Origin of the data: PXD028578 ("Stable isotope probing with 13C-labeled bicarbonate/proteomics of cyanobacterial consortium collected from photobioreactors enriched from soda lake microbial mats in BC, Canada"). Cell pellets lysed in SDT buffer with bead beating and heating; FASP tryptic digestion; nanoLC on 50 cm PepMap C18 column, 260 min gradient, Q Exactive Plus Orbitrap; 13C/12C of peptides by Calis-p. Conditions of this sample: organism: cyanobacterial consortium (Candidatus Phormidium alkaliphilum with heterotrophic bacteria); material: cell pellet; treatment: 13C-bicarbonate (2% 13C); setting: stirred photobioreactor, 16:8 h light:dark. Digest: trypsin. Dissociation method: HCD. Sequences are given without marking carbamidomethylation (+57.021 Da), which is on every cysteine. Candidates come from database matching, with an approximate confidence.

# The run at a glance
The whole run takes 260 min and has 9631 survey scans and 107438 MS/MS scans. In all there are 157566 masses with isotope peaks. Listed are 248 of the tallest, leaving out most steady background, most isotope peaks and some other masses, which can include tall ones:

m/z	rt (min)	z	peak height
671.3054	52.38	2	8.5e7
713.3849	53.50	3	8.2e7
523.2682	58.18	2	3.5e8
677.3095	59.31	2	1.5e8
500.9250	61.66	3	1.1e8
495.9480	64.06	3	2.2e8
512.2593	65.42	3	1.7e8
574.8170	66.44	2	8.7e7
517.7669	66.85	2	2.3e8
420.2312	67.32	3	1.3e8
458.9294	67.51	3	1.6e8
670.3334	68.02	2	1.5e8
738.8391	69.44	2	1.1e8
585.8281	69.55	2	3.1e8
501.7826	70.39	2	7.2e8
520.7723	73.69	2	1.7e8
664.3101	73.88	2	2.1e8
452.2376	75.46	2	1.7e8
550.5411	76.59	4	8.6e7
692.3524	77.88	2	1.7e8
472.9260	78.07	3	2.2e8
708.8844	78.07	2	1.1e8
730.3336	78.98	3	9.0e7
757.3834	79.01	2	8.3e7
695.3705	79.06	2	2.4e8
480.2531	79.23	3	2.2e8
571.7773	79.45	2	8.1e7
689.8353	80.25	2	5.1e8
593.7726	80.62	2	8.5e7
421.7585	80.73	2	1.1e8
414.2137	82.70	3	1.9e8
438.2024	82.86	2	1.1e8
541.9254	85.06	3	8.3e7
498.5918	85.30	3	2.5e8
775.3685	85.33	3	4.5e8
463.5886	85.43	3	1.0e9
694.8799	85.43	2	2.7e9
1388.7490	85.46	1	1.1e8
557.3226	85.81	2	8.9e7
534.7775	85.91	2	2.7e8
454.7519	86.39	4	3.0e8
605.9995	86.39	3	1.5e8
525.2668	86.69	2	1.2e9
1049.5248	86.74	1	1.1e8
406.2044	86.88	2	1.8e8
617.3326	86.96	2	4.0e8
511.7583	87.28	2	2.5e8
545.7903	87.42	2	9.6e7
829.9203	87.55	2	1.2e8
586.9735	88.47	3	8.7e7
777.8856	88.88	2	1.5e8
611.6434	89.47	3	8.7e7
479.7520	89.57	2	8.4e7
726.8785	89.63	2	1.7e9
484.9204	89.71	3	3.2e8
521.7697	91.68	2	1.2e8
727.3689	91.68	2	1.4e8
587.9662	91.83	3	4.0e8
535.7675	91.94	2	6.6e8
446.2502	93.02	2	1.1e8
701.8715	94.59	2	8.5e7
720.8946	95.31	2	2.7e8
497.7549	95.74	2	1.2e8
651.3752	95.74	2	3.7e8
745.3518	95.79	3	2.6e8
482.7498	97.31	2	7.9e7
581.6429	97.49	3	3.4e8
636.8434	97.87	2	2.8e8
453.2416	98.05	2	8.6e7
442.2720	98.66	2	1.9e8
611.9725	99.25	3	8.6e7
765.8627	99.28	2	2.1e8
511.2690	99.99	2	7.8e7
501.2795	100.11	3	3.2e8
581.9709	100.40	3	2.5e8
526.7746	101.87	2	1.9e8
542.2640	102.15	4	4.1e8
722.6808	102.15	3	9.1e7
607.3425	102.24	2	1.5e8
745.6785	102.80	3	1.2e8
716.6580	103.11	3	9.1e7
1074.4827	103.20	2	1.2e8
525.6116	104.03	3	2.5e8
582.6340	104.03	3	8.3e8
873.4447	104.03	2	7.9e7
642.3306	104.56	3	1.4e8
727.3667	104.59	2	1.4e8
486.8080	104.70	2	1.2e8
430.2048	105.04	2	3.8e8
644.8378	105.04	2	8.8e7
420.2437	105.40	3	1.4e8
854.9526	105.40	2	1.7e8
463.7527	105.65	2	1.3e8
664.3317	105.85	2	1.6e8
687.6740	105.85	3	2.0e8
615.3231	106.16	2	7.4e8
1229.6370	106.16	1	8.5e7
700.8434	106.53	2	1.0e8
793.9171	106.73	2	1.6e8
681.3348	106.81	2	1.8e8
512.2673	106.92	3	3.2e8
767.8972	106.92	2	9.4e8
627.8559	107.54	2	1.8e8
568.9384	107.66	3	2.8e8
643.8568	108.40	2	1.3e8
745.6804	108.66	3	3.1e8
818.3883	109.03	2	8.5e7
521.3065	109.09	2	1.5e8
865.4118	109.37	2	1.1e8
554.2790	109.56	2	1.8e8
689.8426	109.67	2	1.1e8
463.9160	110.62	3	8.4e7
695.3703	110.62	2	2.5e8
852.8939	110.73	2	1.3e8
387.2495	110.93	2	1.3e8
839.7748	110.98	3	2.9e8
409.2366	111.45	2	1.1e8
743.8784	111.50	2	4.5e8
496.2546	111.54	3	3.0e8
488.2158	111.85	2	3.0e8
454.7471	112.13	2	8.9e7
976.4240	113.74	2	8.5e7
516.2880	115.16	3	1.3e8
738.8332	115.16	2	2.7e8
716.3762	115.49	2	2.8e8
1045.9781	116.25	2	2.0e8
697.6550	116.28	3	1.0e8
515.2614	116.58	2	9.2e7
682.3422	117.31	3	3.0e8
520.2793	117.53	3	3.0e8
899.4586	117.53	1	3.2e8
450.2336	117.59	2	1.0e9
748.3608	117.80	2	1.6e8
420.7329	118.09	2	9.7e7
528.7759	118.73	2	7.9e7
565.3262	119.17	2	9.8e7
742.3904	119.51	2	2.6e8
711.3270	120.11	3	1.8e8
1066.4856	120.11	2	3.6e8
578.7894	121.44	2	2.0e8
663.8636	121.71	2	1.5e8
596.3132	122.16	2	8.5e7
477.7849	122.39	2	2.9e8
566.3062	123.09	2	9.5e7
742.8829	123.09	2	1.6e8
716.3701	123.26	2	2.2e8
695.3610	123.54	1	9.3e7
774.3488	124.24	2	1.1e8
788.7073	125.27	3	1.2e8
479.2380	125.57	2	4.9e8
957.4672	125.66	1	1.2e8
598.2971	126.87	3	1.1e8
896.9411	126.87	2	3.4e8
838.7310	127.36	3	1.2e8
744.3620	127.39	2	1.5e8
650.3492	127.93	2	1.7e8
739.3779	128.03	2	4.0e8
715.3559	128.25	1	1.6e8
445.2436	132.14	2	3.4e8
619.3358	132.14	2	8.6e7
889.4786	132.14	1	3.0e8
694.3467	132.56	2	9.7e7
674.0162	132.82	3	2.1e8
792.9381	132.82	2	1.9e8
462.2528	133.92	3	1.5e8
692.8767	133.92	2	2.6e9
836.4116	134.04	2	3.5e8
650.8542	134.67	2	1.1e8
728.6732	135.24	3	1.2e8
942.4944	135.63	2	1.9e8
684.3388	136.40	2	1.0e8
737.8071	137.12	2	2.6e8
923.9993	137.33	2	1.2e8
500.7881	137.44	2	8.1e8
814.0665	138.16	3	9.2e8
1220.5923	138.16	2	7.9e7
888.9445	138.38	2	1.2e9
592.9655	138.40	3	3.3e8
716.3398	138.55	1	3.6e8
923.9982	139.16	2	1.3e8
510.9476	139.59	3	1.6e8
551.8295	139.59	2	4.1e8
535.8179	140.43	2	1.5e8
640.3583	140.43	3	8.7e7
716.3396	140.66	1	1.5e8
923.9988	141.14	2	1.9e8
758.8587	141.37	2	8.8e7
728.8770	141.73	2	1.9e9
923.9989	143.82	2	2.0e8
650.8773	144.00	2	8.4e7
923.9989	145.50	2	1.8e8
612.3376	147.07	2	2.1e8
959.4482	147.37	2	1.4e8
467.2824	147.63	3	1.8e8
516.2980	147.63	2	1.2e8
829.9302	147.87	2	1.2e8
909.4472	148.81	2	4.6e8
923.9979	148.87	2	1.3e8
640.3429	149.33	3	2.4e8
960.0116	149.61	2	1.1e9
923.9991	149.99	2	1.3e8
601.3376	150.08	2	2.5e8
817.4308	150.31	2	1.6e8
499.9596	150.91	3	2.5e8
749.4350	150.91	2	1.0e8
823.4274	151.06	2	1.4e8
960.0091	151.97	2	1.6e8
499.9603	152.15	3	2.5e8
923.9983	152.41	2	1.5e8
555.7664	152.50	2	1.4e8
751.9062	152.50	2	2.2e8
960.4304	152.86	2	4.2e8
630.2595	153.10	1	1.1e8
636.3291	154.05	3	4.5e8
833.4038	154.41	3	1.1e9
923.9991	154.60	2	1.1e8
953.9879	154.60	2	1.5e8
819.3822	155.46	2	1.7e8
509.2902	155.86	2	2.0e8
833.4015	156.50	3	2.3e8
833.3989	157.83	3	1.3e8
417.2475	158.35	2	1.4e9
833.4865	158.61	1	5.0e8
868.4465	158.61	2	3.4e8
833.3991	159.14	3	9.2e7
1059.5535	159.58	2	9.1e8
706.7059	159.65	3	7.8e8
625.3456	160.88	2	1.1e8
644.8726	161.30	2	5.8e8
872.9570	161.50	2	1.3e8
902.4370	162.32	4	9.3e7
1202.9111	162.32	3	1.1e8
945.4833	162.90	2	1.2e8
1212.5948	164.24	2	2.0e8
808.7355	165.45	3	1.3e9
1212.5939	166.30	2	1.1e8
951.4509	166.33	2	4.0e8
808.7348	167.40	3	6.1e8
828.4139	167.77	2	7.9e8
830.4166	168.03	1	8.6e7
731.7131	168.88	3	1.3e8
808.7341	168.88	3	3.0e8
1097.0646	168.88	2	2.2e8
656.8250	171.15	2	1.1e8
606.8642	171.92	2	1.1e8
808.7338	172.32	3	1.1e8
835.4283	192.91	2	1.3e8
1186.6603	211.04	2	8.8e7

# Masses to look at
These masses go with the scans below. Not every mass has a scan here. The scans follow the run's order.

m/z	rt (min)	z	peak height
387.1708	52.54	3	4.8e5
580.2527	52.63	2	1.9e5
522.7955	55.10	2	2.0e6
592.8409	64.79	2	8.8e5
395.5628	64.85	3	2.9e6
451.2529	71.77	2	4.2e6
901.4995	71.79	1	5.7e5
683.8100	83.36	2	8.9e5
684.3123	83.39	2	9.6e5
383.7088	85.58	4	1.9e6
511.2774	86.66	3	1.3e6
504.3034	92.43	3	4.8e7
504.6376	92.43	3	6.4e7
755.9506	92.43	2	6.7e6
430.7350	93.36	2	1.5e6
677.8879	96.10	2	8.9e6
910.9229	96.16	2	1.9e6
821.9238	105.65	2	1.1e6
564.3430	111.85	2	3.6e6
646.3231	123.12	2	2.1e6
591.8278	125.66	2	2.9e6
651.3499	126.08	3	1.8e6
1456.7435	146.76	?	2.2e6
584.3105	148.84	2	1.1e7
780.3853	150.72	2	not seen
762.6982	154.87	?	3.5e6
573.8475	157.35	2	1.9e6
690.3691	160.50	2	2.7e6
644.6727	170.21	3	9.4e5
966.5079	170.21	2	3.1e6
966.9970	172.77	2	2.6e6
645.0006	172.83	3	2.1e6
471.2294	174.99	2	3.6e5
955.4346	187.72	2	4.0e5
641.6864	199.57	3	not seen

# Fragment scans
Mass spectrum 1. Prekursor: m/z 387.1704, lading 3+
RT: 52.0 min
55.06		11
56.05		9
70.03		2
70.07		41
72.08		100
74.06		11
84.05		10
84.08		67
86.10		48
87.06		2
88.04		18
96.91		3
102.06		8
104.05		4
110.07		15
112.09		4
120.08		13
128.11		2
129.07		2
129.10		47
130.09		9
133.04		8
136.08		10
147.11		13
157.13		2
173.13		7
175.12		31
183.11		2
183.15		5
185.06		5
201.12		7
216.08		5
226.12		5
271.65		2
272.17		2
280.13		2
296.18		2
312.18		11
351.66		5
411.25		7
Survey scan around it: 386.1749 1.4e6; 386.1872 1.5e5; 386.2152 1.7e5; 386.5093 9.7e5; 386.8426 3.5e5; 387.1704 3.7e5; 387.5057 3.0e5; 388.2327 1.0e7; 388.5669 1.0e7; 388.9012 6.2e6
Putative peptide: DNEVCMVHR, 98%
Ions assigned:
ion	m/z
y1 +R	175.12
y2 +H	312.18
y3 +V	411.25
y4²⁺ +M	271.65
y5²⁺ +C	351.66
a1	88.04
Imm-V	72.08
Imm-E-H2O	84.05
Imm-N	87.06
Imm-E	102.06
Imm-M	104.05
Imm-H	110.07
Imm-R-NH3	112.09
Imm-C(cam)	133.04

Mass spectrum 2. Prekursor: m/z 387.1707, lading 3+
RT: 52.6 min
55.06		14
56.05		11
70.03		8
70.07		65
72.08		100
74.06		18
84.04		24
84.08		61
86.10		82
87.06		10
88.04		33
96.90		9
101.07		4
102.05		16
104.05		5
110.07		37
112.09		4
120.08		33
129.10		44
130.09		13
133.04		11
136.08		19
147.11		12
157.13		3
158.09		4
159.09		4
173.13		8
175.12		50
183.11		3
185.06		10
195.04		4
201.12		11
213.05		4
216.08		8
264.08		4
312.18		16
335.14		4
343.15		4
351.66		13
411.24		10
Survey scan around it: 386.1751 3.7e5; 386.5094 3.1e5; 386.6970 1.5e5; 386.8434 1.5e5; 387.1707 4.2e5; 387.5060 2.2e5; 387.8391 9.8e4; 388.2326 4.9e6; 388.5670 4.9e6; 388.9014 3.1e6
Same precursor as scan 1. Recurring here: scan 1's y1, y2, y3 and y5²⁺.
Putative peptide: DNEVCMVHR, 95%
Ions assigned:
ion	m/z
y1 +R	175.12
y2 +H	312.18
y3 +V	411.24
y5²⁺ +CM	351.66
y1-NH3	158.09
y5-NH3²⁺	343.15
b2-NH3	213.05
a1	88.04
Imm-V	72.08
Imm-E-H2O	84.04
Imm-N	87.06
Imm-E	102.05
Imm-M	104.05
Imm-H	110.07
Imm-R-NH3	112.09
Imm-C(cam)	133.04

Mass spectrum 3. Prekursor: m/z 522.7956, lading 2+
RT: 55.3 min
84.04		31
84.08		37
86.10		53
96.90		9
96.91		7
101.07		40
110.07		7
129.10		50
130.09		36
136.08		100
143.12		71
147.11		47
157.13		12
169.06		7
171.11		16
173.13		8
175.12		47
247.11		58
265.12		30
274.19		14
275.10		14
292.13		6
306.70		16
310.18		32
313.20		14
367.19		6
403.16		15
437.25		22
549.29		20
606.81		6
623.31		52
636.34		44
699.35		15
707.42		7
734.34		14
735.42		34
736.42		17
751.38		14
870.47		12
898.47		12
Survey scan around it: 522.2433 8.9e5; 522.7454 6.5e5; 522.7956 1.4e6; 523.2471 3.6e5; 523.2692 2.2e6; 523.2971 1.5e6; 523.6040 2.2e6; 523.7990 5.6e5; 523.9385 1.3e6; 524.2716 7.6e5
Putative peptide: GVRPPEVYK, 98%
Ions assigned:
ion	m/z
y1 +K	147.11
y2 +Y	310.18
b3 +GVR	313.20
b6 +PPE	636.34
b7 +V	735.42
b8 +Y	898.47
y1-NH3	130.09
y7-H2O	870.47
a2	129.10
a7	707.42
Imm-E-H2O	84.04
Imm-K-NH3	84.08
Imm-Y	136.08

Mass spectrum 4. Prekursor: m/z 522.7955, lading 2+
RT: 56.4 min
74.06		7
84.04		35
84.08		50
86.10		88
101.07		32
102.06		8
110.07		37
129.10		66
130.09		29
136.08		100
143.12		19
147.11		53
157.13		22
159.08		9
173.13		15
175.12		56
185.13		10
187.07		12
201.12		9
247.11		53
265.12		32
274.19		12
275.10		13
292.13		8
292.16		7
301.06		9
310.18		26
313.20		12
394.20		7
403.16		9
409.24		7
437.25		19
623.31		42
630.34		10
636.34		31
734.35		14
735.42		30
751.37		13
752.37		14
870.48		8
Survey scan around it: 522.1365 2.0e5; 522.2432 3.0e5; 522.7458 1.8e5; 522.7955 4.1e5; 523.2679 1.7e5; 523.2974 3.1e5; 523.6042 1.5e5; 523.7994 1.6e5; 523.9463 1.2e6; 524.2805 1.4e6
The same precursor as scan 3. Recurring here: scan 3's b3, b6, b7, y1 and y2.
Putative peptide: GVRPPEVYK, 99%
Ions assigned:
ion	m/z
y1 +K	147.11
y2 +Y	310.18
y3 +V	409.24
b3 +GVR	313.20
b6 +PPE	636.34
b7 +V	735.42
y1-NH3	130.09
y2-H2O	292.16
y7-H2O	870.48
a2	129.10
Imm-E-H2O	84.04
Imm-K-NH3	84.08
Imm-E	102.06
Imm-Y	136.08

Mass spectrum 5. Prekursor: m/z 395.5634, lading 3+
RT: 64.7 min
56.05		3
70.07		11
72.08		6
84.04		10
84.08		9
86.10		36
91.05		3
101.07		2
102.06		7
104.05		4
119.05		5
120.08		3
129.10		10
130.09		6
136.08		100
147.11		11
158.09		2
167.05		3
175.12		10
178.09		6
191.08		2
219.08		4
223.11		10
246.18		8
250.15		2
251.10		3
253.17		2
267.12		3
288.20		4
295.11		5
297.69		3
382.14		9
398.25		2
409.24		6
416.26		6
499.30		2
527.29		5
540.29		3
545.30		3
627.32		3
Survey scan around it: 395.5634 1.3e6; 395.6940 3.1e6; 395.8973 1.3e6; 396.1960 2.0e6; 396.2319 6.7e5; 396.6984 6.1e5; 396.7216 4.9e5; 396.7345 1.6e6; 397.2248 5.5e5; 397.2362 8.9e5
Putative peptide: LRQELEQLR, 99%
Ions assigned:
ion	m/z
y1 +R	175.12
y2 +L	288.20
y3 +Q	416.26
y4 +E	545.30
b3 +LRQ	398.25
b4 +E	527.29
y1-NH3	158.09
b2-NH3	253.17
a4	499.30
Imm-E-H2O	84.04
Imm-L/I	86.10
Imm-Q	101.07
Imm-E	102.06

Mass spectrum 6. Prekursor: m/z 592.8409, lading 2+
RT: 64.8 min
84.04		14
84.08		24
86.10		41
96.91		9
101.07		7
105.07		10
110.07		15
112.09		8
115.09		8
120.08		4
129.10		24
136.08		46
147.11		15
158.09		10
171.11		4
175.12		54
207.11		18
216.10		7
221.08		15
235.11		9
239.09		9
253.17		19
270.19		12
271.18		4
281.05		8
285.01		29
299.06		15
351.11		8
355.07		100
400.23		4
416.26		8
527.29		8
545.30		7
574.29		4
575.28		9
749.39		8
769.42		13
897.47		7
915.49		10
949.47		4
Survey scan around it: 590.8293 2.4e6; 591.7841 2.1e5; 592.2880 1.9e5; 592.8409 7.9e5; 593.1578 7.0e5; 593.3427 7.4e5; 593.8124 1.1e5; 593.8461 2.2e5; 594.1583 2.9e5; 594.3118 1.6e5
The same neutral mass as scan 5, at another charge and at about the same time. The peaks in common include scan 5's b4, y1, y3 and y4.
Putative peptide: LRQELEQLR, 99%
Ions assigned:
ion	m/z
y1 +R	175.12
y3 +QL	416.26
y4 +E	545.30
y7 +QEL	915.49
b2 +LR	270.19
b4 +QE	527.29
b6 +LE	769.42
b7 +Q	897.47
y1-NH3	158.09
y2-NH3	271.18
b2-NH3	253.17
Imm-E-H2O	84.04
Imm-L/I	86.10
Imm-Q	101.07
Imm-R-NH3	112.09

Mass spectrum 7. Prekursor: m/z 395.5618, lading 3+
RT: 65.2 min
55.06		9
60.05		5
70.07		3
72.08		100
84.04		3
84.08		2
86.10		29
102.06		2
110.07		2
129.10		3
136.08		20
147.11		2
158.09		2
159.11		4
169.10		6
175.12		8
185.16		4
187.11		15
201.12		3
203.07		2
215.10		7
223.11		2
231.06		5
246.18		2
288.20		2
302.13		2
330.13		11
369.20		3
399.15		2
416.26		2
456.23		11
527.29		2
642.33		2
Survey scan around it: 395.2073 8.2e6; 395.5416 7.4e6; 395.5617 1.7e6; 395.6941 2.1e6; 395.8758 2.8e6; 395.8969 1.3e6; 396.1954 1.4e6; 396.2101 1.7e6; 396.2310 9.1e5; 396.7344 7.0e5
Same neutral mass as scan 6, at another charge and at about the same time. Recurring here: scan 6's b4, y1 and y3.
Putative peptide: LRQELEQLR, 98%
Ions assigned:
ion	m/z
y1 +R	175.12
y2 +L	288.20
y3 +Q	416.26
b4	527.29
y1-NH3	158.09
Imm-E-H2O	84.04
Imm-L/I	86.10
Imm-E	102.06
Probably co-isolated: VDDVISVSGHR, 3+, precursor 395.21. Ions: b2 215.10, b3 330.13, y3 369.20, y4 456.23, y6 642.33

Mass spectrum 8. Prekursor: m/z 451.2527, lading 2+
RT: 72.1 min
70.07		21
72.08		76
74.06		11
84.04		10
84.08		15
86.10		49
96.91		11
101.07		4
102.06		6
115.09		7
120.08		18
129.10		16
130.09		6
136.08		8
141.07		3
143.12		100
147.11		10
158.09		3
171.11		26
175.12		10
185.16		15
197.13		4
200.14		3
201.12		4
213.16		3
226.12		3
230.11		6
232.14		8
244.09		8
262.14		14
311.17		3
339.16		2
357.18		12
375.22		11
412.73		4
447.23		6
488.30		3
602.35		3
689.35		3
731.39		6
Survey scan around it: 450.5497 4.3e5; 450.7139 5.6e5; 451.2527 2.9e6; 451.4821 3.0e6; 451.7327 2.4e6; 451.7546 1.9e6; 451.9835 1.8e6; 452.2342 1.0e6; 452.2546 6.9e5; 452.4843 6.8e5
Putative peptide: AVENIIDK, 99%
Ions assigned:
ion	m/z
y1 +K	147.11
y2 +D	262.14
y3 +I	375.22
y4 +I	488.30
y5 +N	602.35
y6 +E	731.39
b2 +AV	171.11
y1-H2O	129.10
y1-NH3	130.09
a2	143.12
int. EN	244.09
int. ENI-H2O	339.16
int. ENI	357.18
Imm-V	72.08
Imm-E-H2O	84.04
Imm-K-NH3	84.08
Imm-L/I	86.10
Imm-E	102.06

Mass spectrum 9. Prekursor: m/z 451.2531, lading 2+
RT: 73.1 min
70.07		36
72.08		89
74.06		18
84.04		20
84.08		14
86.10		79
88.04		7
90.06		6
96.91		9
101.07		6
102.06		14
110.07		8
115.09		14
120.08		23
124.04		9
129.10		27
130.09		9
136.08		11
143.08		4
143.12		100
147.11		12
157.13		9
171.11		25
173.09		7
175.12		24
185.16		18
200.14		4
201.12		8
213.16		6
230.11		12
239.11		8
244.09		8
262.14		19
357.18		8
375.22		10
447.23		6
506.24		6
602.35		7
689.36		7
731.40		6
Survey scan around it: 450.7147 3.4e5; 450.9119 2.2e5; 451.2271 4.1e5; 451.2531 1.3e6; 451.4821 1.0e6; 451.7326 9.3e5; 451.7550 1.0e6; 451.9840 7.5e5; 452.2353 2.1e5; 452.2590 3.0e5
The same precursor as scan 8. Recurring here: scan 8's b2, y1, y2, y3, y5 and y6.
Putative peptide: AVENIIDK, 99%
Ions assigned:
ion	m/z
y1 +K	147.11
y2 +D	262.14
y3 +I	375.22
y5 +NI	602.35
y6 +E	731.40
b2 +AV	171.11
y1-H2O	129.10
y1-NH3	130.09
a2	143.12
int. EN	244.09
int. ENI	357.18
Imm-V	72.08
Imm-E-H2O	84.04
Imm-K-NH3	84.08
Imm-L/I	86.10
Imm-D	88.04
Imm-E	102.06

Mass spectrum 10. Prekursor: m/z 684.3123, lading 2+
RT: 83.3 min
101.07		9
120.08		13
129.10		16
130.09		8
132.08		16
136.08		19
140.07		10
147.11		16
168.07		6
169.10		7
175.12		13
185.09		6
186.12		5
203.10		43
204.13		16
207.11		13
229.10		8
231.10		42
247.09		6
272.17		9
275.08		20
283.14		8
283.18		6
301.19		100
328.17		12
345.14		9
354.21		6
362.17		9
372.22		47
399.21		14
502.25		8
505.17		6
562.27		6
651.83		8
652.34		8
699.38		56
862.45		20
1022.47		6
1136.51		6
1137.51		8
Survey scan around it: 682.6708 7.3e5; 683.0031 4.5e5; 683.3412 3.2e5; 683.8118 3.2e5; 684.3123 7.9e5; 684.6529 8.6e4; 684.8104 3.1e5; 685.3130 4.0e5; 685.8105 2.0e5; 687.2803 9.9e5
Putative peptide: TENCYPMVAPGK isolated at M+1, 99%
Ions assigned:
ion	m/z
y1 +K	147.11
y2 +G	204.13
y3 +P	301.19
y4 +A	372.22
y7 +PMV	699.38
y8 +Y	862.45
y10 +NC	1136.51
b2 +TE	231.10
b3 +N	345.14
b4 +C	505.17
y1-H2O	129.10
y1-NH3	130.09
y2-H2O	186.12
y3-H2O	283.18
y4-H2O	354.21
a2	203.10
int. AP	169.10
int. PM	229.10
int. NC-CO	247.09
int. NC	275.08
int. PMV	328.17
int. PMVA	399.21
Imm-Y	136.08
y10+i	1137.51

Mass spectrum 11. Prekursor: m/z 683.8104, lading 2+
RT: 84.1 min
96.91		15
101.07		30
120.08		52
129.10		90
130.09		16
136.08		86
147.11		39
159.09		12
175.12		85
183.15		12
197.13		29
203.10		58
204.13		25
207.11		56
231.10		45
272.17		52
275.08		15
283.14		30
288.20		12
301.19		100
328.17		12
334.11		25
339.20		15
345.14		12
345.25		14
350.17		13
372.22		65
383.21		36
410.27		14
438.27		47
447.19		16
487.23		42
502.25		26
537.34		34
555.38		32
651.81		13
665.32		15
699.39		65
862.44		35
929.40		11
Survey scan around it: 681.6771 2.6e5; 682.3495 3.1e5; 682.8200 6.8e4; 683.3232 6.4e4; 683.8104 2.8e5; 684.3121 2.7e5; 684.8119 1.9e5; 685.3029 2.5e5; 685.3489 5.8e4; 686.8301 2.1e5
Putative peptide: TENCYPMVAPGK, 99%
Ions assigned:
ion	m/z
y1 +K	147.11
y2 +G	204.13
y3 +P	301.19
y4 +A	372.22
y7 +PMV	699.39
y8 +Y	862.44
b2 +TE	231.10
b3 +N	345.14
y1-H2O	129.10
y1-NH3	130.09
a2	203.10
int. PMV	328.17
Imm-Y	136.08

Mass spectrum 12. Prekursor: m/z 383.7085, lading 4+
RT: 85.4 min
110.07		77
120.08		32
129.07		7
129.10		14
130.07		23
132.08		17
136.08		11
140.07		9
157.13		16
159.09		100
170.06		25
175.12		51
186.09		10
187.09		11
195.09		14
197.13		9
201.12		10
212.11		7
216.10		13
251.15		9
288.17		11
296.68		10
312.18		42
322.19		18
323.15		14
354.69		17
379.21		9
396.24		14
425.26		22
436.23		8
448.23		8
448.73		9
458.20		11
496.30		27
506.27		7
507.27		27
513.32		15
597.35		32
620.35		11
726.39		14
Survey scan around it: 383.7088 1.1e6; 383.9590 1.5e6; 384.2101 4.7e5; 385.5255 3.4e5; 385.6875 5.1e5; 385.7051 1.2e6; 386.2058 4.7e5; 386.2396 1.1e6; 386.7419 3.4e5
Putative peptide: AIHGQLWETAIHR, 99%
Ions assigned:
ion	m/z
y1 +R	175.12
y2 +H	312.18
y3 +I	425.26
y4 +A	496.30
y5 +T	597.35
y6 +E	726.39
b3 +AIH	322.19
b4 +G	379.21
b5 +Q	507.27
b6 +L	620.35
y6-H2O²⁺	354.69
y7-NH3²⁺	448.23
a2	157.13
int. GQ	186.09
int. HG	195.09
int. IH	251.15
int. HGQ	323.15
int. IHGQ	436.23
Imm-H	110.07
Imm-W	159.09
y7-NH3²⁺+i	448.73

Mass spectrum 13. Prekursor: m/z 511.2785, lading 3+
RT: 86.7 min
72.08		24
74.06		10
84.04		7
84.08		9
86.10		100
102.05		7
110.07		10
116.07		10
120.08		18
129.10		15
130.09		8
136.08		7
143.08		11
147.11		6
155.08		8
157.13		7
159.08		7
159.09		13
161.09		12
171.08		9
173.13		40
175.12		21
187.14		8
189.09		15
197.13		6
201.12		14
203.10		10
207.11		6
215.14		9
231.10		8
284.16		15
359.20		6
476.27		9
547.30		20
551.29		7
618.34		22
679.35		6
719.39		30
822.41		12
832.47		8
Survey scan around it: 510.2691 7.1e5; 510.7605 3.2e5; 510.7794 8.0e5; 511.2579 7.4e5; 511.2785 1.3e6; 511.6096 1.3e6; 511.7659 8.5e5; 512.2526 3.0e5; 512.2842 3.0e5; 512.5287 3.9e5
Putative peptide: AIHGQLWETAIHR, 60%
Ions assigned:
ion	m/z
y1 +R	175.12
b12²⁺	679.35
a2	157.13
Imm-T	74.06
Imm-E-H2O	84.04
Imm-L/I	86.10
Imm-E	102.05
Imm-H	110.07
Imm-W	159.09

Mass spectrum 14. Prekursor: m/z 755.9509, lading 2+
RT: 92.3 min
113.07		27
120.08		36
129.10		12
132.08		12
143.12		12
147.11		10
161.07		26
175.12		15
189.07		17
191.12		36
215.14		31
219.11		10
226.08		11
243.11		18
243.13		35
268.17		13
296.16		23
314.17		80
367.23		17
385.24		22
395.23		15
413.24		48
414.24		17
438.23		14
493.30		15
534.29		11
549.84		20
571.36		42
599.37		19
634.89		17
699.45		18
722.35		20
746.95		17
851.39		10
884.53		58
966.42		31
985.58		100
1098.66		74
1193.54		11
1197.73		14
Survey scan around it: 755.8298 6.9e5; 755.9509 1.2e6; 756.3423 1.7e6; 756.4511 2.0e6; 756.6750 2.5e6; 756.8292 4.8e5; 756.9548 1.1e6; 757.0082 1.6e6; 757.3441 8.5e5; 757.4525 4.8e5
Putative peptide: ELAVITGQKPVVTR, 99%
Ions assigned:
ion	m/z
y1 +R	175.12
y5	571.36
y6 +K	699.45
y8 +GQ	884.53
y9 +T	985.58
y9²⁺	493.30
y10 +I	1098.66
y10²⁺	549.84
y11 +V	1197.73
y11²⁺	599.37
y12²⁺ +A	634.89
b2 +EL	243.13
b3 +A	314.17
b4 +V	413.24
b3-H2O	296.16
b4-H2O	395.23
a2	215.14
a4	385.24
p-H2O²⁺	746.95

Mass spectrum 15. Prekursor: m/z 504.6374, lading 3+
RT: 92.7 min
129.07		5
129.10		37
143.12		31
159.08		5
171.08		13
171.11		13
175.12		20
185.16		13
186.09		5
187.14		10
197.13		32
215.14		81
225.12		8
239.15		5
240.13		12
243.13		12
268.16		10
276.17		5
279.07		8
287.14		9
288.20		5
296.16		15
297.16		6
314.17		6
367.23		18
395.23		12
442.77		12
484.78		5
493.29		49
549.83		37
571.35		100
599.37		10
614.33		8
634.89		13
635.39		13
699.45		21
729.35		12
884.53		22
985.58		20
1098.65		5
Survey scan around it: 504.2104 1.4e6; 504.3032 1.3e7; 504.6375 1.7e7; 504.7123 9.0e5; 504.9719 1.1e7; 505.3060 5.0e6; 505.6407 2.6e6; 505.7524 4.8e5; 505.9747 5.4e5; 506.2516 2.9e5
Putative peptide: ELAVITGQKPVVTR isolated at M+1, 99%
Ions assigned:
ion	m/z
y1 +R	175.12
y2 +T	276.17
y5 +PVV	571.35
y6 +K	699.45
y8 +GQ	884.53
y8²⁺	442.77
y9 +T	985.58
y9²⁺	493.29
y10 +I	1098.65
y10²⁺	549.83
y11²⁺ +V	599.37
y12²⁺ +A	634.89
b2 +EL	243.13
b3 +A	314.17
y9-NH3²⁺	484.78
b2-H2O	225.12
b3-H2O	296.16
b4-H2O	395.23
a2	215.14
int. AV-CO	143.12
int. TG	159.08
int. AV	171.11
int. GQ	186.09
int. PV	197.13
int. TGQ	287.14
y12²⁺+i	635.39

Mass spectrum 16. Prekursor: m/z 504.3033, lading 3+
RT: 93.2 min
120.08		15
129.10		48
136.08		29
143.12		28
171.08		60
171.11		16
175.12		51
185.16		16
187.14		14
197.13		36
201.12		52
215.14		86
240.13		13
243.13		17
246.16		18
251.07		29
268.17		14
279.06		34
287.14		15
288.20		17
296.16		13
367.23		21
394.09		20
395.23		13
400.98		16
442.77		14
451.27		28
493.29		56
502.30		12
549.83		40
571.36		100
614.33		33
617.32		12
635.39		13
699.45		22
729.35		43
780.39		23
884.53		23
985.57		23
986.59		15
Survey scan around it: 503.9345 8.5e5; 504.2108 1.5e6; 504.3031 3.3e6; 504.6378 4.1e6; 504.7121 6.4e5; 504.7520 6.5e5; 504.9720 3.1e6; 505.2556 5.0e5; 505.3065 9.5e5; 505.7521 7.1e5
Same neutral mass as scan 14, in a different charge state. The peaks in common include that scan's b2, y1, y5, y6, y8, y9, y9²⁺ and y10²⁺.
Putative peptide: ELAVITGQKPVVTR, 99%
Ions assigned:
ion	m/z
y1 +R	175.12
y5	571.36
y6 +K	699.45
y8 +GQ	884.53
y8²⁺	442.77
y9 +T	985.57
y9²⁺	493.29
y10²⁺ +I	549.83
b2 +EL	243.13
b3-H2O	296.16
b4-H2O	395.23
a2	215.14
int. TGQ	287.14

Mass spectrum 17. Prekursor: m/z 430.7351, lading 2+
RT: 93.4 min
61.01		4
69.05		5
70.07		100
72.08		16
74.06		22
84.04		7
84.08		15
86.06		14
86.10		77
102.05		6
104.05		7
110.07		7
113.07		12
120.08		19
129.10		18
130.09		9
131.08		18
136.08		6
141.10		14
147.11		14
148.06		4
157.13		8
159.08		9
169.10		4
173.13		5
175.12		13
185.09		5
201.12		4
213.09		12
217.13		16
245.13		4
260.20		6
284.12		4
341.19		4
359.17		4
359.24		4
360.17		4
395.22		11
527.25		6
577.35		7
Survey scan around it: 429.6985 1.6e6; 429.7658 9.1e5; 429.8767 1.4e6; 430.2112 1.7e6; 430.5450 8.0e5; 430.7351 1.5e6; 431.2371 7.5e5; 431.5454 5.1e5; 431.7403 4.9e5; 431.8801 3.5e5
Putative peptide: APDFALAR, 98%
Ions assigned:
ion	m/z
y1 +R	175.12
y3 +LA	359.24
y5 +FA	577.35
y7²⁺ +PD	395.22
b2 +AP	169.10
b3 +D	284.12
a2	141.10
int. PD-CO	185.09
int. PD	213.09
Imm-P	70.07
Imm-L/I	86.10
Imm-F	120.08

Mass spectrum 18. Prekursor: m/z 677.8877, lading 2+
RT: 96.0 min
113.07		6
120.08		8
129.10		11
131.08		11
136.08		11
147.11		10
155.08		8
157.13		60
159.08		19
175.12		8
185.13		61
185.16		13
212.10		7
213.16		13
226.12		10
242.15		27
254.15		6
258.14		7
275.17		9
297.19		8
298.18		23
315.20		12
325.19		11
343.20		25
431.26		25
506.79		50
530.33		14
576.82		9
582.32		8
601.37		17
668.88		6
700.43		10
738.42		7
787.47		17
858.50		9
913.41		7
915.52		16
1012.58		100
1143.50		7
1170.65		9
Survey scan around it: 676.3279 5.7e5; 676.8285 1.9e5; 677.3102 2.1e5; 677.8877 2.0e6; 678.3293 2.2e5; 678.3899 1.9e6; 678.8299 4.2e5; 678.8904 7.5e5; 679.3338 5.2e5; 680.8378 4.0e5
Putative peptide: ALGTPGASVAVGVQK, 99%
Ions assigned:
ion	m/z
y1 +K	147.11
y2 +Q	275.17
y4 +GV	431.26
y5 +V	530.33
y6 +A	601.37
y7 +V	700.43
y8 +S	787.47
y9 +A	858.50
y10 +G	915.52
y11 +P	1012.58
y11²⁺	506.79
y13 +GT	1170.65
b2 +AL	185.13
b3 +G	242.15
b4 +T	343.20
y1-H2O	129.10
y2-NH3	258.14
y13-H2O²⁺	576.82
b4-H2O	325.19
a2	157.13
a4	315.20
p-H2O²⁺	668.88
int. GT-CO	131.08
int. PG	155.08
int. GT	159.08
int. PGA	226.12

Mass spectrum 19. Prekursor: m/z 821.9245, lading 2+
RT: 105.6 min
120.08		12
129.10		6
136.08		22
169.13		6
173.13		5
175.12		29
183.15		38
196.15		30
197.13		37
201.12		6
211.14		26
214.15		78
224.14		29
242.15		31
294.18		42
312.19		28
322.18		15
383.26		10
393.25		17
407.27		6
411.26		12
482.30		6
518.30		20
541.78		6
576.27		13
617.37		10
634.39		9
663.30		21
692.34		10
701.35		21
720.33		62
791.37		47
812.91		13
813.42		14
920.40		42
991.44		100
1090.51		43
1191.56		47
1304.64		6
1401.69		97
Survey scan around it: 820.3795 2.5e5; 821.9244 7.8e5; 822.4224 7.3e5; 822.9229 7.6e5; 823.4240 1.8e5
Putative peptide: unassigned

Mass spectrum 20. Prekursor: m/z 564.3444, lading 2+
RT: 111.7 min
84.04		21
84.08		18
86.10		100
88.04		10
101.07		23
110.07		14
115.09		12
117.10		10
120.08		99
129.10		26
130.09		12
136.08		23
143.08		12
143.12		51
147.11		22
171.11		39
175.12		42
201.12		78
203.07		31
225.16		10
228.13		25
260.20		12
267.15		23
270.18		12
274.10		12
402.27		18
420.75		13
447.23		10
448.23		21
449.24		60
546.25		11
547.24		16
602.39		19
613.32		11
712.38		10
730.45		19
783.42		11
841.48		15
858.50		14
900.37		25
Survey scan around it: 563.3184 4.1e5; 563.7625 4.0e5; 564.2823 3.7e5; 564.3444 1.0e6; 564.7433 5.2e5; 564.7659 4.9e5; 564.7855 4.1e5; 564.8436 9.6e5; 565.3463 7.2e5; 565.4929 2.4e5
Putative peptide: GLVQQTVAAIK, 99%
Ions assigned:
ion	m/z
y1 +K	147.11
y2 +I	260.20
y4 +AA	402.27
y6 +TV	602.39
y7 +Q	730.45
y8 +Q	858.50
b2 +GL	171.11
b3 +V	270.18
y1-H2O	129.10
y1-NH3	130.09
y8-NH3	841.48
y8-H2O²⁺	420.75
a2	143.12
Imm-Q-NH3	84.04
Imm-K-NH3	84.08
Imm-L/I	86.10
Imm-Q	101.07

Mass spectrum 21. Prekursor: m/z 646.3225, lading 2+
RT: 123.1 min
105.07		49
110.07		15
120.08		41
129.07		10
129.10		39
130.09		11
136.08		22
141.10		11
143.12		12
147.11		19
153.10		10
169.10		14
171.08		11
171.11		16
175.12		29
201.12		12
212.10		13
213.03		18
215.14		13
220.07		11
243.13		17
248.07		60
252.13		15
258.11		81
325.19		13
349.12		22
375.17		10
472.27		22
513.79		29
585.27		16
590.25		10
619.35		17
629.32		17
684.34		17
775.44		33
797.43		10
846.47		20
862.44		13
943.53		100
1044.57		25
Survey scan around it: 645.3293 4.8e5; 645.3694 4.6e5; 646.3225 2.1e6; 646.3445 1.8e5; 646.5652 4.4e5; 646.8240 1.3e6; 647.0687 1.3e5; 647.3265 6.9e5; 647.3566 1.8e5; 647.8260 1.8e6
Putative peptide: SCTPAGVMEVLK, 99%
Ions assigned:
ion	m/z
y1 +K	147.11
y5	619.35
y7 +GV	775.44
y8 +A	846.47
y9 +P	943.53
y9²⁺	472.27
y10 +T	1044.57
b2 +SC	248.07
b3 +T	349.12
y1-H2O	129.10
y1-NH3	130.09
y10-H2O²⁺	513.79
a2	220.07
int. AG	129.07
int. PA-CO	141.10
int. PA	169.10
int. PAGV	325.19
int. PAGVME	585.27

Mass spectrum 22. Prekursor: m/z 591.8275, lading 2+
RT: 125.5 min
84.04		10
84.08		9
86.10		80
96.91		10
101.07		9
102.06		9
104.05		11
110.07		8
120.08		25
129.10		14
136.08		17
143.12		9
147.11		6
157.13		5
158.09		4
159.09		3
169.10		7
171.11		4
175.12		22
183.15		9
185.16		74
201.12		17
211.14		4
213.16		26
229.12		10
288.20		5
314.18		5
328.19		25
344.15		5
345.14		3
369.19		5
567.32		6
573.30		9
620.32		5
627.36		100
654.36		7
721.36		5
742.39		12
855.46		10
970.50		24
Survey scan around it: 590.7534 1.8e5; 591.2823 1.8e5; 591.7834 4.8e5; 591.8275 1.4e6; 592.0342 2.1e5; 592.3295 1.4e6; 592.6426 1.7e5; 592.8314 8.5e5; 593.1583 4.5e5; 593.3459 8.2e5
Putative peptide: VLDLDPQNLR, 99%
Ions assigned:
ion	m/z
y1 +R	175.12
y2 +L	288.20
y5 +PQN	627.36
y5²⁺	314.18
y6 +D	742.39
y7 +L	855.46
y8 +D	970.50
b2 +VL	213.16
b3 +D	328.19
y1-NH3	158.09
a2	185.16
int. LD-CO	201.12
int. LD	229.12
int. DLD	344.15
Imm-Q-NH3	84.04
Imm-L/I	86.10
Imm-Q	101.07

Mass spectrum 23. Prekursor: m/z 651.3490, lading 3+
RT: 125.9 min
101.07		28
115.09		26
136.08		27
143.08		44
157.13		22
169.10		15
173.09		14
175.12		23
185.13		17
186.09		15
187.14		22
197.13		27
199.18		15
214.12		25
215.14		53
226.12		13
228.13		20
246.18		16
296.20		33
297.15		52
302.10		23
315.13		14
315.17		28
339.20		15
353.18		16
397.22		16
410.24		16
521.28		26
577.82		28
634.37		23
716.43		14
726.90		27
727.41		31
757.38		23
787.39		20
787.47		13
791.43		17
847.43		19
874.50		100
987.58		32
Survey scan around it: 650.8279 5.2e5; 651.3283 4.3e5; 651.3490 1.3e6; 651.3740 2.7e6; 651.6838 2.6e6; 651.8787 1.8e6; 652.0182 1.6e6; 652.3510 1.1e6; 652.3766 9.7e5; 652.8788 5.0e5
Putative peptide: EIQEGQLITFPNPRPGR, 90%
Ions assigned:
ion	m/z
y1 +R	175.12
y7²⁺	397.22
y9²⁺ +TF	521.28
y10²⁺ +I	577.82
y11²⁺ +L	634.37
y13²⁺ +GQ	726.90
y14²⁺ +E	791.43
b3-H2O	353.18
a2	215.14
int. QEG	315.13
Imm-Q	101.07
y13²⁺+i	727.41
Probably co-isolated: AAATISANAATIVK, 2+, precursor 651.37. Ions: b2 143.08, b3 214.12, y2 246.18, b4 315.17, y7 716.43, y8 787.47, y9 874.50, y10 987.58

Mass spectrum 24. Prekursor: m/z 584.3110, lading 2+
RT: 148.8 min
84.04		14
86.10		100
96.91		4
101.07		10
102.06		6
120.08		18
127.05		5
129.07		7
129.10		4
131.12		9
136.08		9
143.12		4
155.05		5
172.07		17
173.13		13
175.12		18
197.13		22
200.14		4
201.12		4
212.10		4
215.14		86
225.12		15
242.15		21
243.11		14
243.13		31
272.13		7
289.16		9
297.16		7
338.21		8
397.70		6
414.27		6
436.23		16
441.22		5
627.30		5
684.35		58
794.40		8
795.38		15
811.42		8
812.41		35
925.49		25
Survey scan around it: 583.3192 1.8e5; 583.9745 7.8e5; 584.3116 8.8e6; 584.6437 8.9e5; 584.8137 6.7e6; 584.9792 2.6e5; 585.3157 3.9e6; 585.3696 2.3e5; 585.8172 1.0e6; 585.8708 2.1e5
Putative peptide: EILQTFFNR, 99%
Ions assigned:
ion	m/z
y1 +R	175.12
y2 +N	289.16
y3 +F	436.23
y5 +TF	684.35
y6 +Q	812.41
y7 +L	925.49
b2 +EI	243.13
y2-NH3	272.13
y6-H2O	794.40
y6-NH3	795.38
y6-H2O²⁺	397.70
b2-H2O	225.12
b3-H2O	338.21
a1	102.06
a2	215.14
int. LQ	242.15
Imm-E-H2O	84.04
Imm-L/I	86.10
Imm-Q	101.07
Imm-F	120.08
Probably co-isolated: GNAVAALENVALWHER, 3+, precursor 583.98. Ions: b2 172.07, b3 243.11, y3 441.22, y4 627.30, y6 811.42

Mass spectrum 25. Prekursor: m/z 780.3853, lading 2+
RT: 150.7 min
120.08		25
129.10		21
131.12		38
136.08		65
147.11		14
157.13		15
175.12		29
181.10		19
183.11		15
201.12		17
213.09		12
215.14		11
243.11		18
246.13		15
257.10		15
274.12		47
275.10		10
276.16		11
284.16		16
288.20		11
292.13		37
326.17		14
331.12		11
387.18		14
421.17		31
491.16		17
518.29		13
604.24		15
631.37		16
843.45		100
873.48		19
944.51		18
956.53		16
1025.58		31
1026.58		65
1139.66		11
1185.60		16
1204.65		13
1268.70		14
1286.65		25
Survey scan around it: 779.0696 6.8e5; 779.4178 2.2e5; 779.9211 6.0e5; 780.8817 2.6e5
Putative peptide: ICTNDIPDILEEK, 99%
Ions assigned:
ion	m/z
y1 +K	147.11
y2 +E	276.16
y5 +ILE	631.37
y7 +PD	843.45
y8 +I	956.53
y10 +ND	1185.60
y11 +T	1286.65
b2 +IC	274.12
b5 +TND	604.24
y1-H2O	129.10
y3-H2O	387.18
a2	246.13
int. DIP	326.17
int. TND	331.12
int. CTND	491.16

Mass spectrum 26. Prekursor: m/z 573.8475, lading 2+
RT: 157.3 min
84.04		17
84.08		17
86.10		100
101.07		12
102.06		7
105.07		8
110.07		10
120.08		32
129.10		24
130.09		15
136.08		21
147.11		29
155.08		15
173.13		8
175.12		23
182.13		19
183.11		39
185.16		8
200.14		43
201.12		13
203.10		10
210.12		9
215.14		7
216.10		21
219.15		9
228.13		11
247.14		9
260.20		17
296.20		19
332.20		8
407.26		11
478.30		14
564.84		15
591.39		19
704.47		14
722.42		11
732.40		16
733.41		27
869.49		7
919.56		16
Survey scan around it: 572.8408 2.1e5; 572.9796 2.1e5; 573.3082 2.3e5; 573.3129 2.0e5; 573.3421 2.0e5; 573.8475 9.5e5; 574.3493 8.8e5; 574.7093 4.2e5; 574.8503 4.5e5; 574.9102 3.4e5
Putative peptide: QVSQILAFIK, 99%
Ions assigned:
ion	m/z
y1 +K	147.11
y2 +I	260.20
y3 +F	407.26
y4 +A	478.30
y5 +L	591.39
y5²⁺	296.20
y6 +I	704.47
y8 +SQ	919.56
b2 +QV	228.13
y1-H2O	129.10
y1-NH3	130.09
b2-H2O	210.12
b7-H2O	722.42
b8-H2O	869.49
a1	101.07
a2	200.14
p-H2O²⁺	564.84
int. SQ	216.10
int. LAF	332.20
Imm-Q-NH3	84.04
Imm-K-NH3	84.08
Imm-L/I	86.10
Imm-F	120.08

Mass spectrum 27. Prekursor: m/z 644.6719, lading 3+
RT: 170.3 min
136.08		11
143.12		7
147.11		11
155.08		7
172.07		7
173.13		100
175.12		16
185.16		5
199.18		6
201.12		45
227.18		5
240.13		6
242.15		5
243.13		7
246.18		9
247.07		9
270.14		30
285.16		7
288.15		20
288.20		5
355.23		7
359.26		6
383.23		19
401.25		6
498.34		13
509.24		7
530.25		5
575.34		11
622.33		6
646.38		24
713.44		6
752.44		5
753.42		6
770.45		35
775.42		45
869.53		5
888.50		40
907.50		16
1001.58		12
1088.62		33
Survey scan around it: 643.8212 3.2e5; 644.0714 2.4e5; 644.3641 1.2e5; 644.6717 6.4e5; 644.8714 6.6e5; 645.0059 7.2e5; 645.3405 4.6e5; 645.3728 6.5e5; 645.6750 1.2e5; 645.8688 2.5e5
Putative peptide: MDIQNGFVGTVGNTPLIR, 90%
Ions assigned:
ion	m/z
y1 +R	175.12
y2 +I	288.20
y4 +PL	498.34
y7 +GNT	770.45
y8 +V	869.53
b2 +MD	247.07
y7-H2O	752.44
y7-NH3	753.42
Probably co-isolated: SLSLLEASELVK, 2+, precursor 644.87. Ions: y1 147.11, b2 201.12, y2 246.18, b3 288.15, y3 359.26, y5 575.34, y6 646.38, y7 775.42, y8 888.50, y9 1001.58, y10 1088.62

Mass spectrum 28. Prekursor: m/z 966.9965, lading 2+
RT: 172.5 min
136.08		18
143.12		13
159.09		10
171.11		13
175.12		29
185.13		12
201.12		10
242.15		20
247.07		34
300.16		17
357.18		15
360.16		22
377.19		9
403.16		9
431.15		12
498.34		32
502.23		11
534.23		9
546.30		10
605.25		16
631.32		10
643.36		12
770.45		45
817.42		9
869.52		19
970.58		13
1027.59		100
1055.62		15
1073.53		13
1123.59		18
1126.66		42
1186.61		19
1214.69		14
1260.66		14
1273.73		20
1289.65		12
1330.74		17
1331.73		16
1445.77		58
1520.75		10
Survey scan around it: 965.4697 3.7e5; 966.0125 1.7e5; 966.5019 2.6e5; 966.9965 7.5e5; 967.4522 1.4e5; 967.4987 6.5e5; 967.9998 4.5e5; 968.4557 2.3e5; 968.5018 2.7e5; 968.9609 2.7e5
Relative to scan 27, the neutral mass is about 0.98 Da heavier. Shared peaks include scan 27's b2, y1, y4, y7 and y8.
Putative peptide: MDIQN[Deamidated]GFVGTVGNTPLIR, 90%
Ions assigned:
ion	m/z
y1 +R	175.12
y4 +PLI	498.34
y7 +GNT	770.45
y8 +V	869.52
y9 +T	970.58
y10 +G	1027.59
y11 +V	1126.66
y12 +F	1273.73
y13 +G	1330.74
y14 +N[Deamidated]	1445.77
b2 +MD	247.07
b3 +I	360.16
int. TV	201.12
int. IQ	242.15
int. DIQ	357.18

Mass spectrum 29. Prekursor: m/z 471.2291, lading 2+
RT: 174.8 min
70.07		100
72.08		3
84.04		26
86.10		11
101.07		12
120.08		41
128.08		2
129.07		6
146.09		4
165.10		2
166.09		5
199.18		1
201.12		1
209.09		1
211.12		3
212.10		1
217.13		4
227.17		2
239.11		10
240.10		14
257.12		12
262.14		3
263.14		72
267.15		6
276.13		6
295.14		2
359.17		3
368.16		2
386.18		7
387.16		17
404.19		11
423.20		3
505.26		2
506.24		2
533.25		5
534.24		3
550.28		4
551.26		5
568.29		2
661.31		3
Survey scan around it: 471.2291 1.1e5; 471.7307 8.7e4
Putative peptide: QQFFQPF, 99%
Ions assigned:
ion	m/z
y1 +F	166.09
y2 +P	263.14
b2 +QQ	257.12
b3 +F	404.19
b4 +F	551.26
b2-H2O	239.11
b2-NH3	240.10
b3-H2O	386.18
b3-NH3	387.16
b4-H2O	533.25
b4-NH3	534.24
b5-H2O	661.31
a1	101.07
int. FF-CO	267.15
int. QF	276.13
int. FF	295.14
int. QFF	423.20
Imm-P	70.07
Imm-Q-NH3	84.04
Imm-F	120.08

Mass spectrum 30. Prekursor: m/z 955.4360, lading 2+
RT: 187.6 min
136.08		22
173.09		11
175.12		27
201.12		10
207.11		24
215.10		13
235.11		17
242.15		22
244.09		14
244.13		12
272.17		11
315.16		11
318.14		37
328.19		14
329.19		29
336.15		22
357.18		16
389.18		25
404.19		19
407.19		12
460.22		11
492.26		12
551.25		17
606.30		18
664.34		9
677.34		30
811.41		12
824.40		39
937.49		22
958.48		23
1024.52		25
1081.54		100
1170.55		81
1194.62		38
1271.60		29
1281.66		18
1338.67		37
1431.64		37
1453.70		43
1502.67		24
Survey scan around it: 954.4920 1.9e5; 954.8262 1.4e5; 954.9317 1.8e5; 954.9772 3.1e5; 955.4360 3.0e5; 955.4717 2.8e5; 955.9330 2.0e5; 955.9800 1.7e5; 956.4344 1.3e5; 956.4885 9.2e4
Putative peptide: AYTAACTPDFFLFGGDR isolated at M+1, 99%
Ions assigned:
ion	m/z
y1 +R	175.12
y4 +GGD	404.19
y5 +F	551.25
y6 +L	664.34
y7 +F	811.41
y8 +F	958.48
y10 +PD	1170.55
y11 +T	1271.60
y12 +C	1431.64
y13 +A	1502.67
b2 +AY	235.11
b3 +T	336.15
b4 +A	407.19
b3-H2O	318.14
b4-H2O	389.18
b5-H2O	460.22
a2	207.11
int. TA	173.09
int. TAA	244.13
Imm-Y	136.08

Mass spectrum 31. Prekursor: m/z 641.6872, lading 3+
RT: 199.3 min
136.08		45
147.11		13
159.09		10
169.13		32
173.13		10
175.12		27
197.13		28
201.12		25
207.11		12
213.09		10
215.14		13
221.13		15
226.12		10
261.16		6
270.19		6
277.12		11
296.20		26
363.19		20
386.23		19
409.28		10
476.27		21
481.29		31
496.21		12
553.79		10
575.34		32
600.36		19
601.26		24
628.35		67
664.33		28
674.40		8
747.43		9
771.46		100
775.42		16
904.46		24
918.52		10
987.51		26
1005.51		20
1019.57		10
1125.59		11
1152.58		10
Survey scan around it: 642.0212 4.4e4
Putative peptide: RLPNFFETFPVVLTDK, 99%
Ions assigned:
ion	m/z
y1 +K	147.11
y3 +TD	363.19
y4 +L	476.27
y5 +V	575.34
y6 +V	674.40
y7 +P	771.46
y7²⁺	386.23
y8 +F	918.52
y9 +T	1019.57
b2 +RL	270.19
b4 +PN	481.29
b5 +F	628.35
b6 +F	775.42
b7 +E	904.46
b8 +T	1005.51
b9 +F	1152.58
b3-H2O²⁺	175.12
a5	600.36
int. PV-CO	169.13
int. PV	197.13
int. LT	215.14
int. FE	277.12
int. PVV	296.20
int. PVVL	409.28

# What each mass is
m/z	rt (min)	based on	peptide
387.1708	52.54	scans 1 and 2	DNEVCMVHR
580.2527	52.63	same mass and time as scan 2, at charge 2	DNEVCMVHR
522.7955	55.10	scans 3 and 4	GVRPPEVYK
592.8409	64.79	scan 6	LRQELEQLR
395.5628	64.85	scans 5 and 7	LRQELEQLR
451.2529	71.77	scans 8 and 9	AVENIIDK
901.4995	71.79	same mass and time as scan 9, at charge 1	AVENIIDK
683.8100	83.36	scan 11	TENCYPMVAPGK
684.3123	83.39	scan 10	TENCYPMVAPGK isolated at M+1
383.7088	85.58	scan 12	AIHGQLWETAIHR
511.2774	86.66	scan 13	AIHGQLWETAIHR (uncertain)
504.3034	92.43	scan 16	ELAVITGQKPVVTR
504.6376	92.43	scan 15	ELAVITGQKPVVTR isolated at M+1
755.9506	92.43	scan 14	ELAVITGQKPVVTR
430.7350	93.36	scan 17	APDFALAR
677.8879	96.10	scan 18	ALGTPGASVAVGVQK
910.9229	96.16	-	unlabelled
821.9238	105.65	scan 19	unlabelled
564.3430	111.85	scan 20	GLVQQTVAAIK
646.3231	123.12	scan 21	SCTPAGVMEVLK
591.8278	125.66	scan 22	VLDLDPQNLR
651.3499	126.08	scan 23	EIQEGQLITFPNPRPGR
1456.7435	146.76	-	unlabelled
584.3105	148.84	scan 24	EILQTFFNR
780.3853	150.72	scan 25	ICTNDIPDILEEK
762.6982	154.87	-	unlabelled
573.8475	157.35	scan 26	QVSQILAFIK
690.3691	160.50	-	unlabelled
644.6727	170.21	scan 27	MDIQNGFVGTVGNTPLIR
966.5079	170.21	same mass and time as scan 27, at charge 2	MDIQNGFVGTVGNTPLIR
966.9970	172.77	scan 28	MDIQN[Deamidated]GFVGTVGNTPLIR
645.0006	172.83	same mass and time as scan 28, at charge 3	MDIQN[Deamidated]GFVGTVGNTPLIR
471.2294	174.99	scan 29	QQFFQPF
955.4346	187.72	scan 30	AYTAACTPDFFLFGGDR isolated at M+1
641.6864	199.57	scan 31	RLPNFFETFPVVLTDK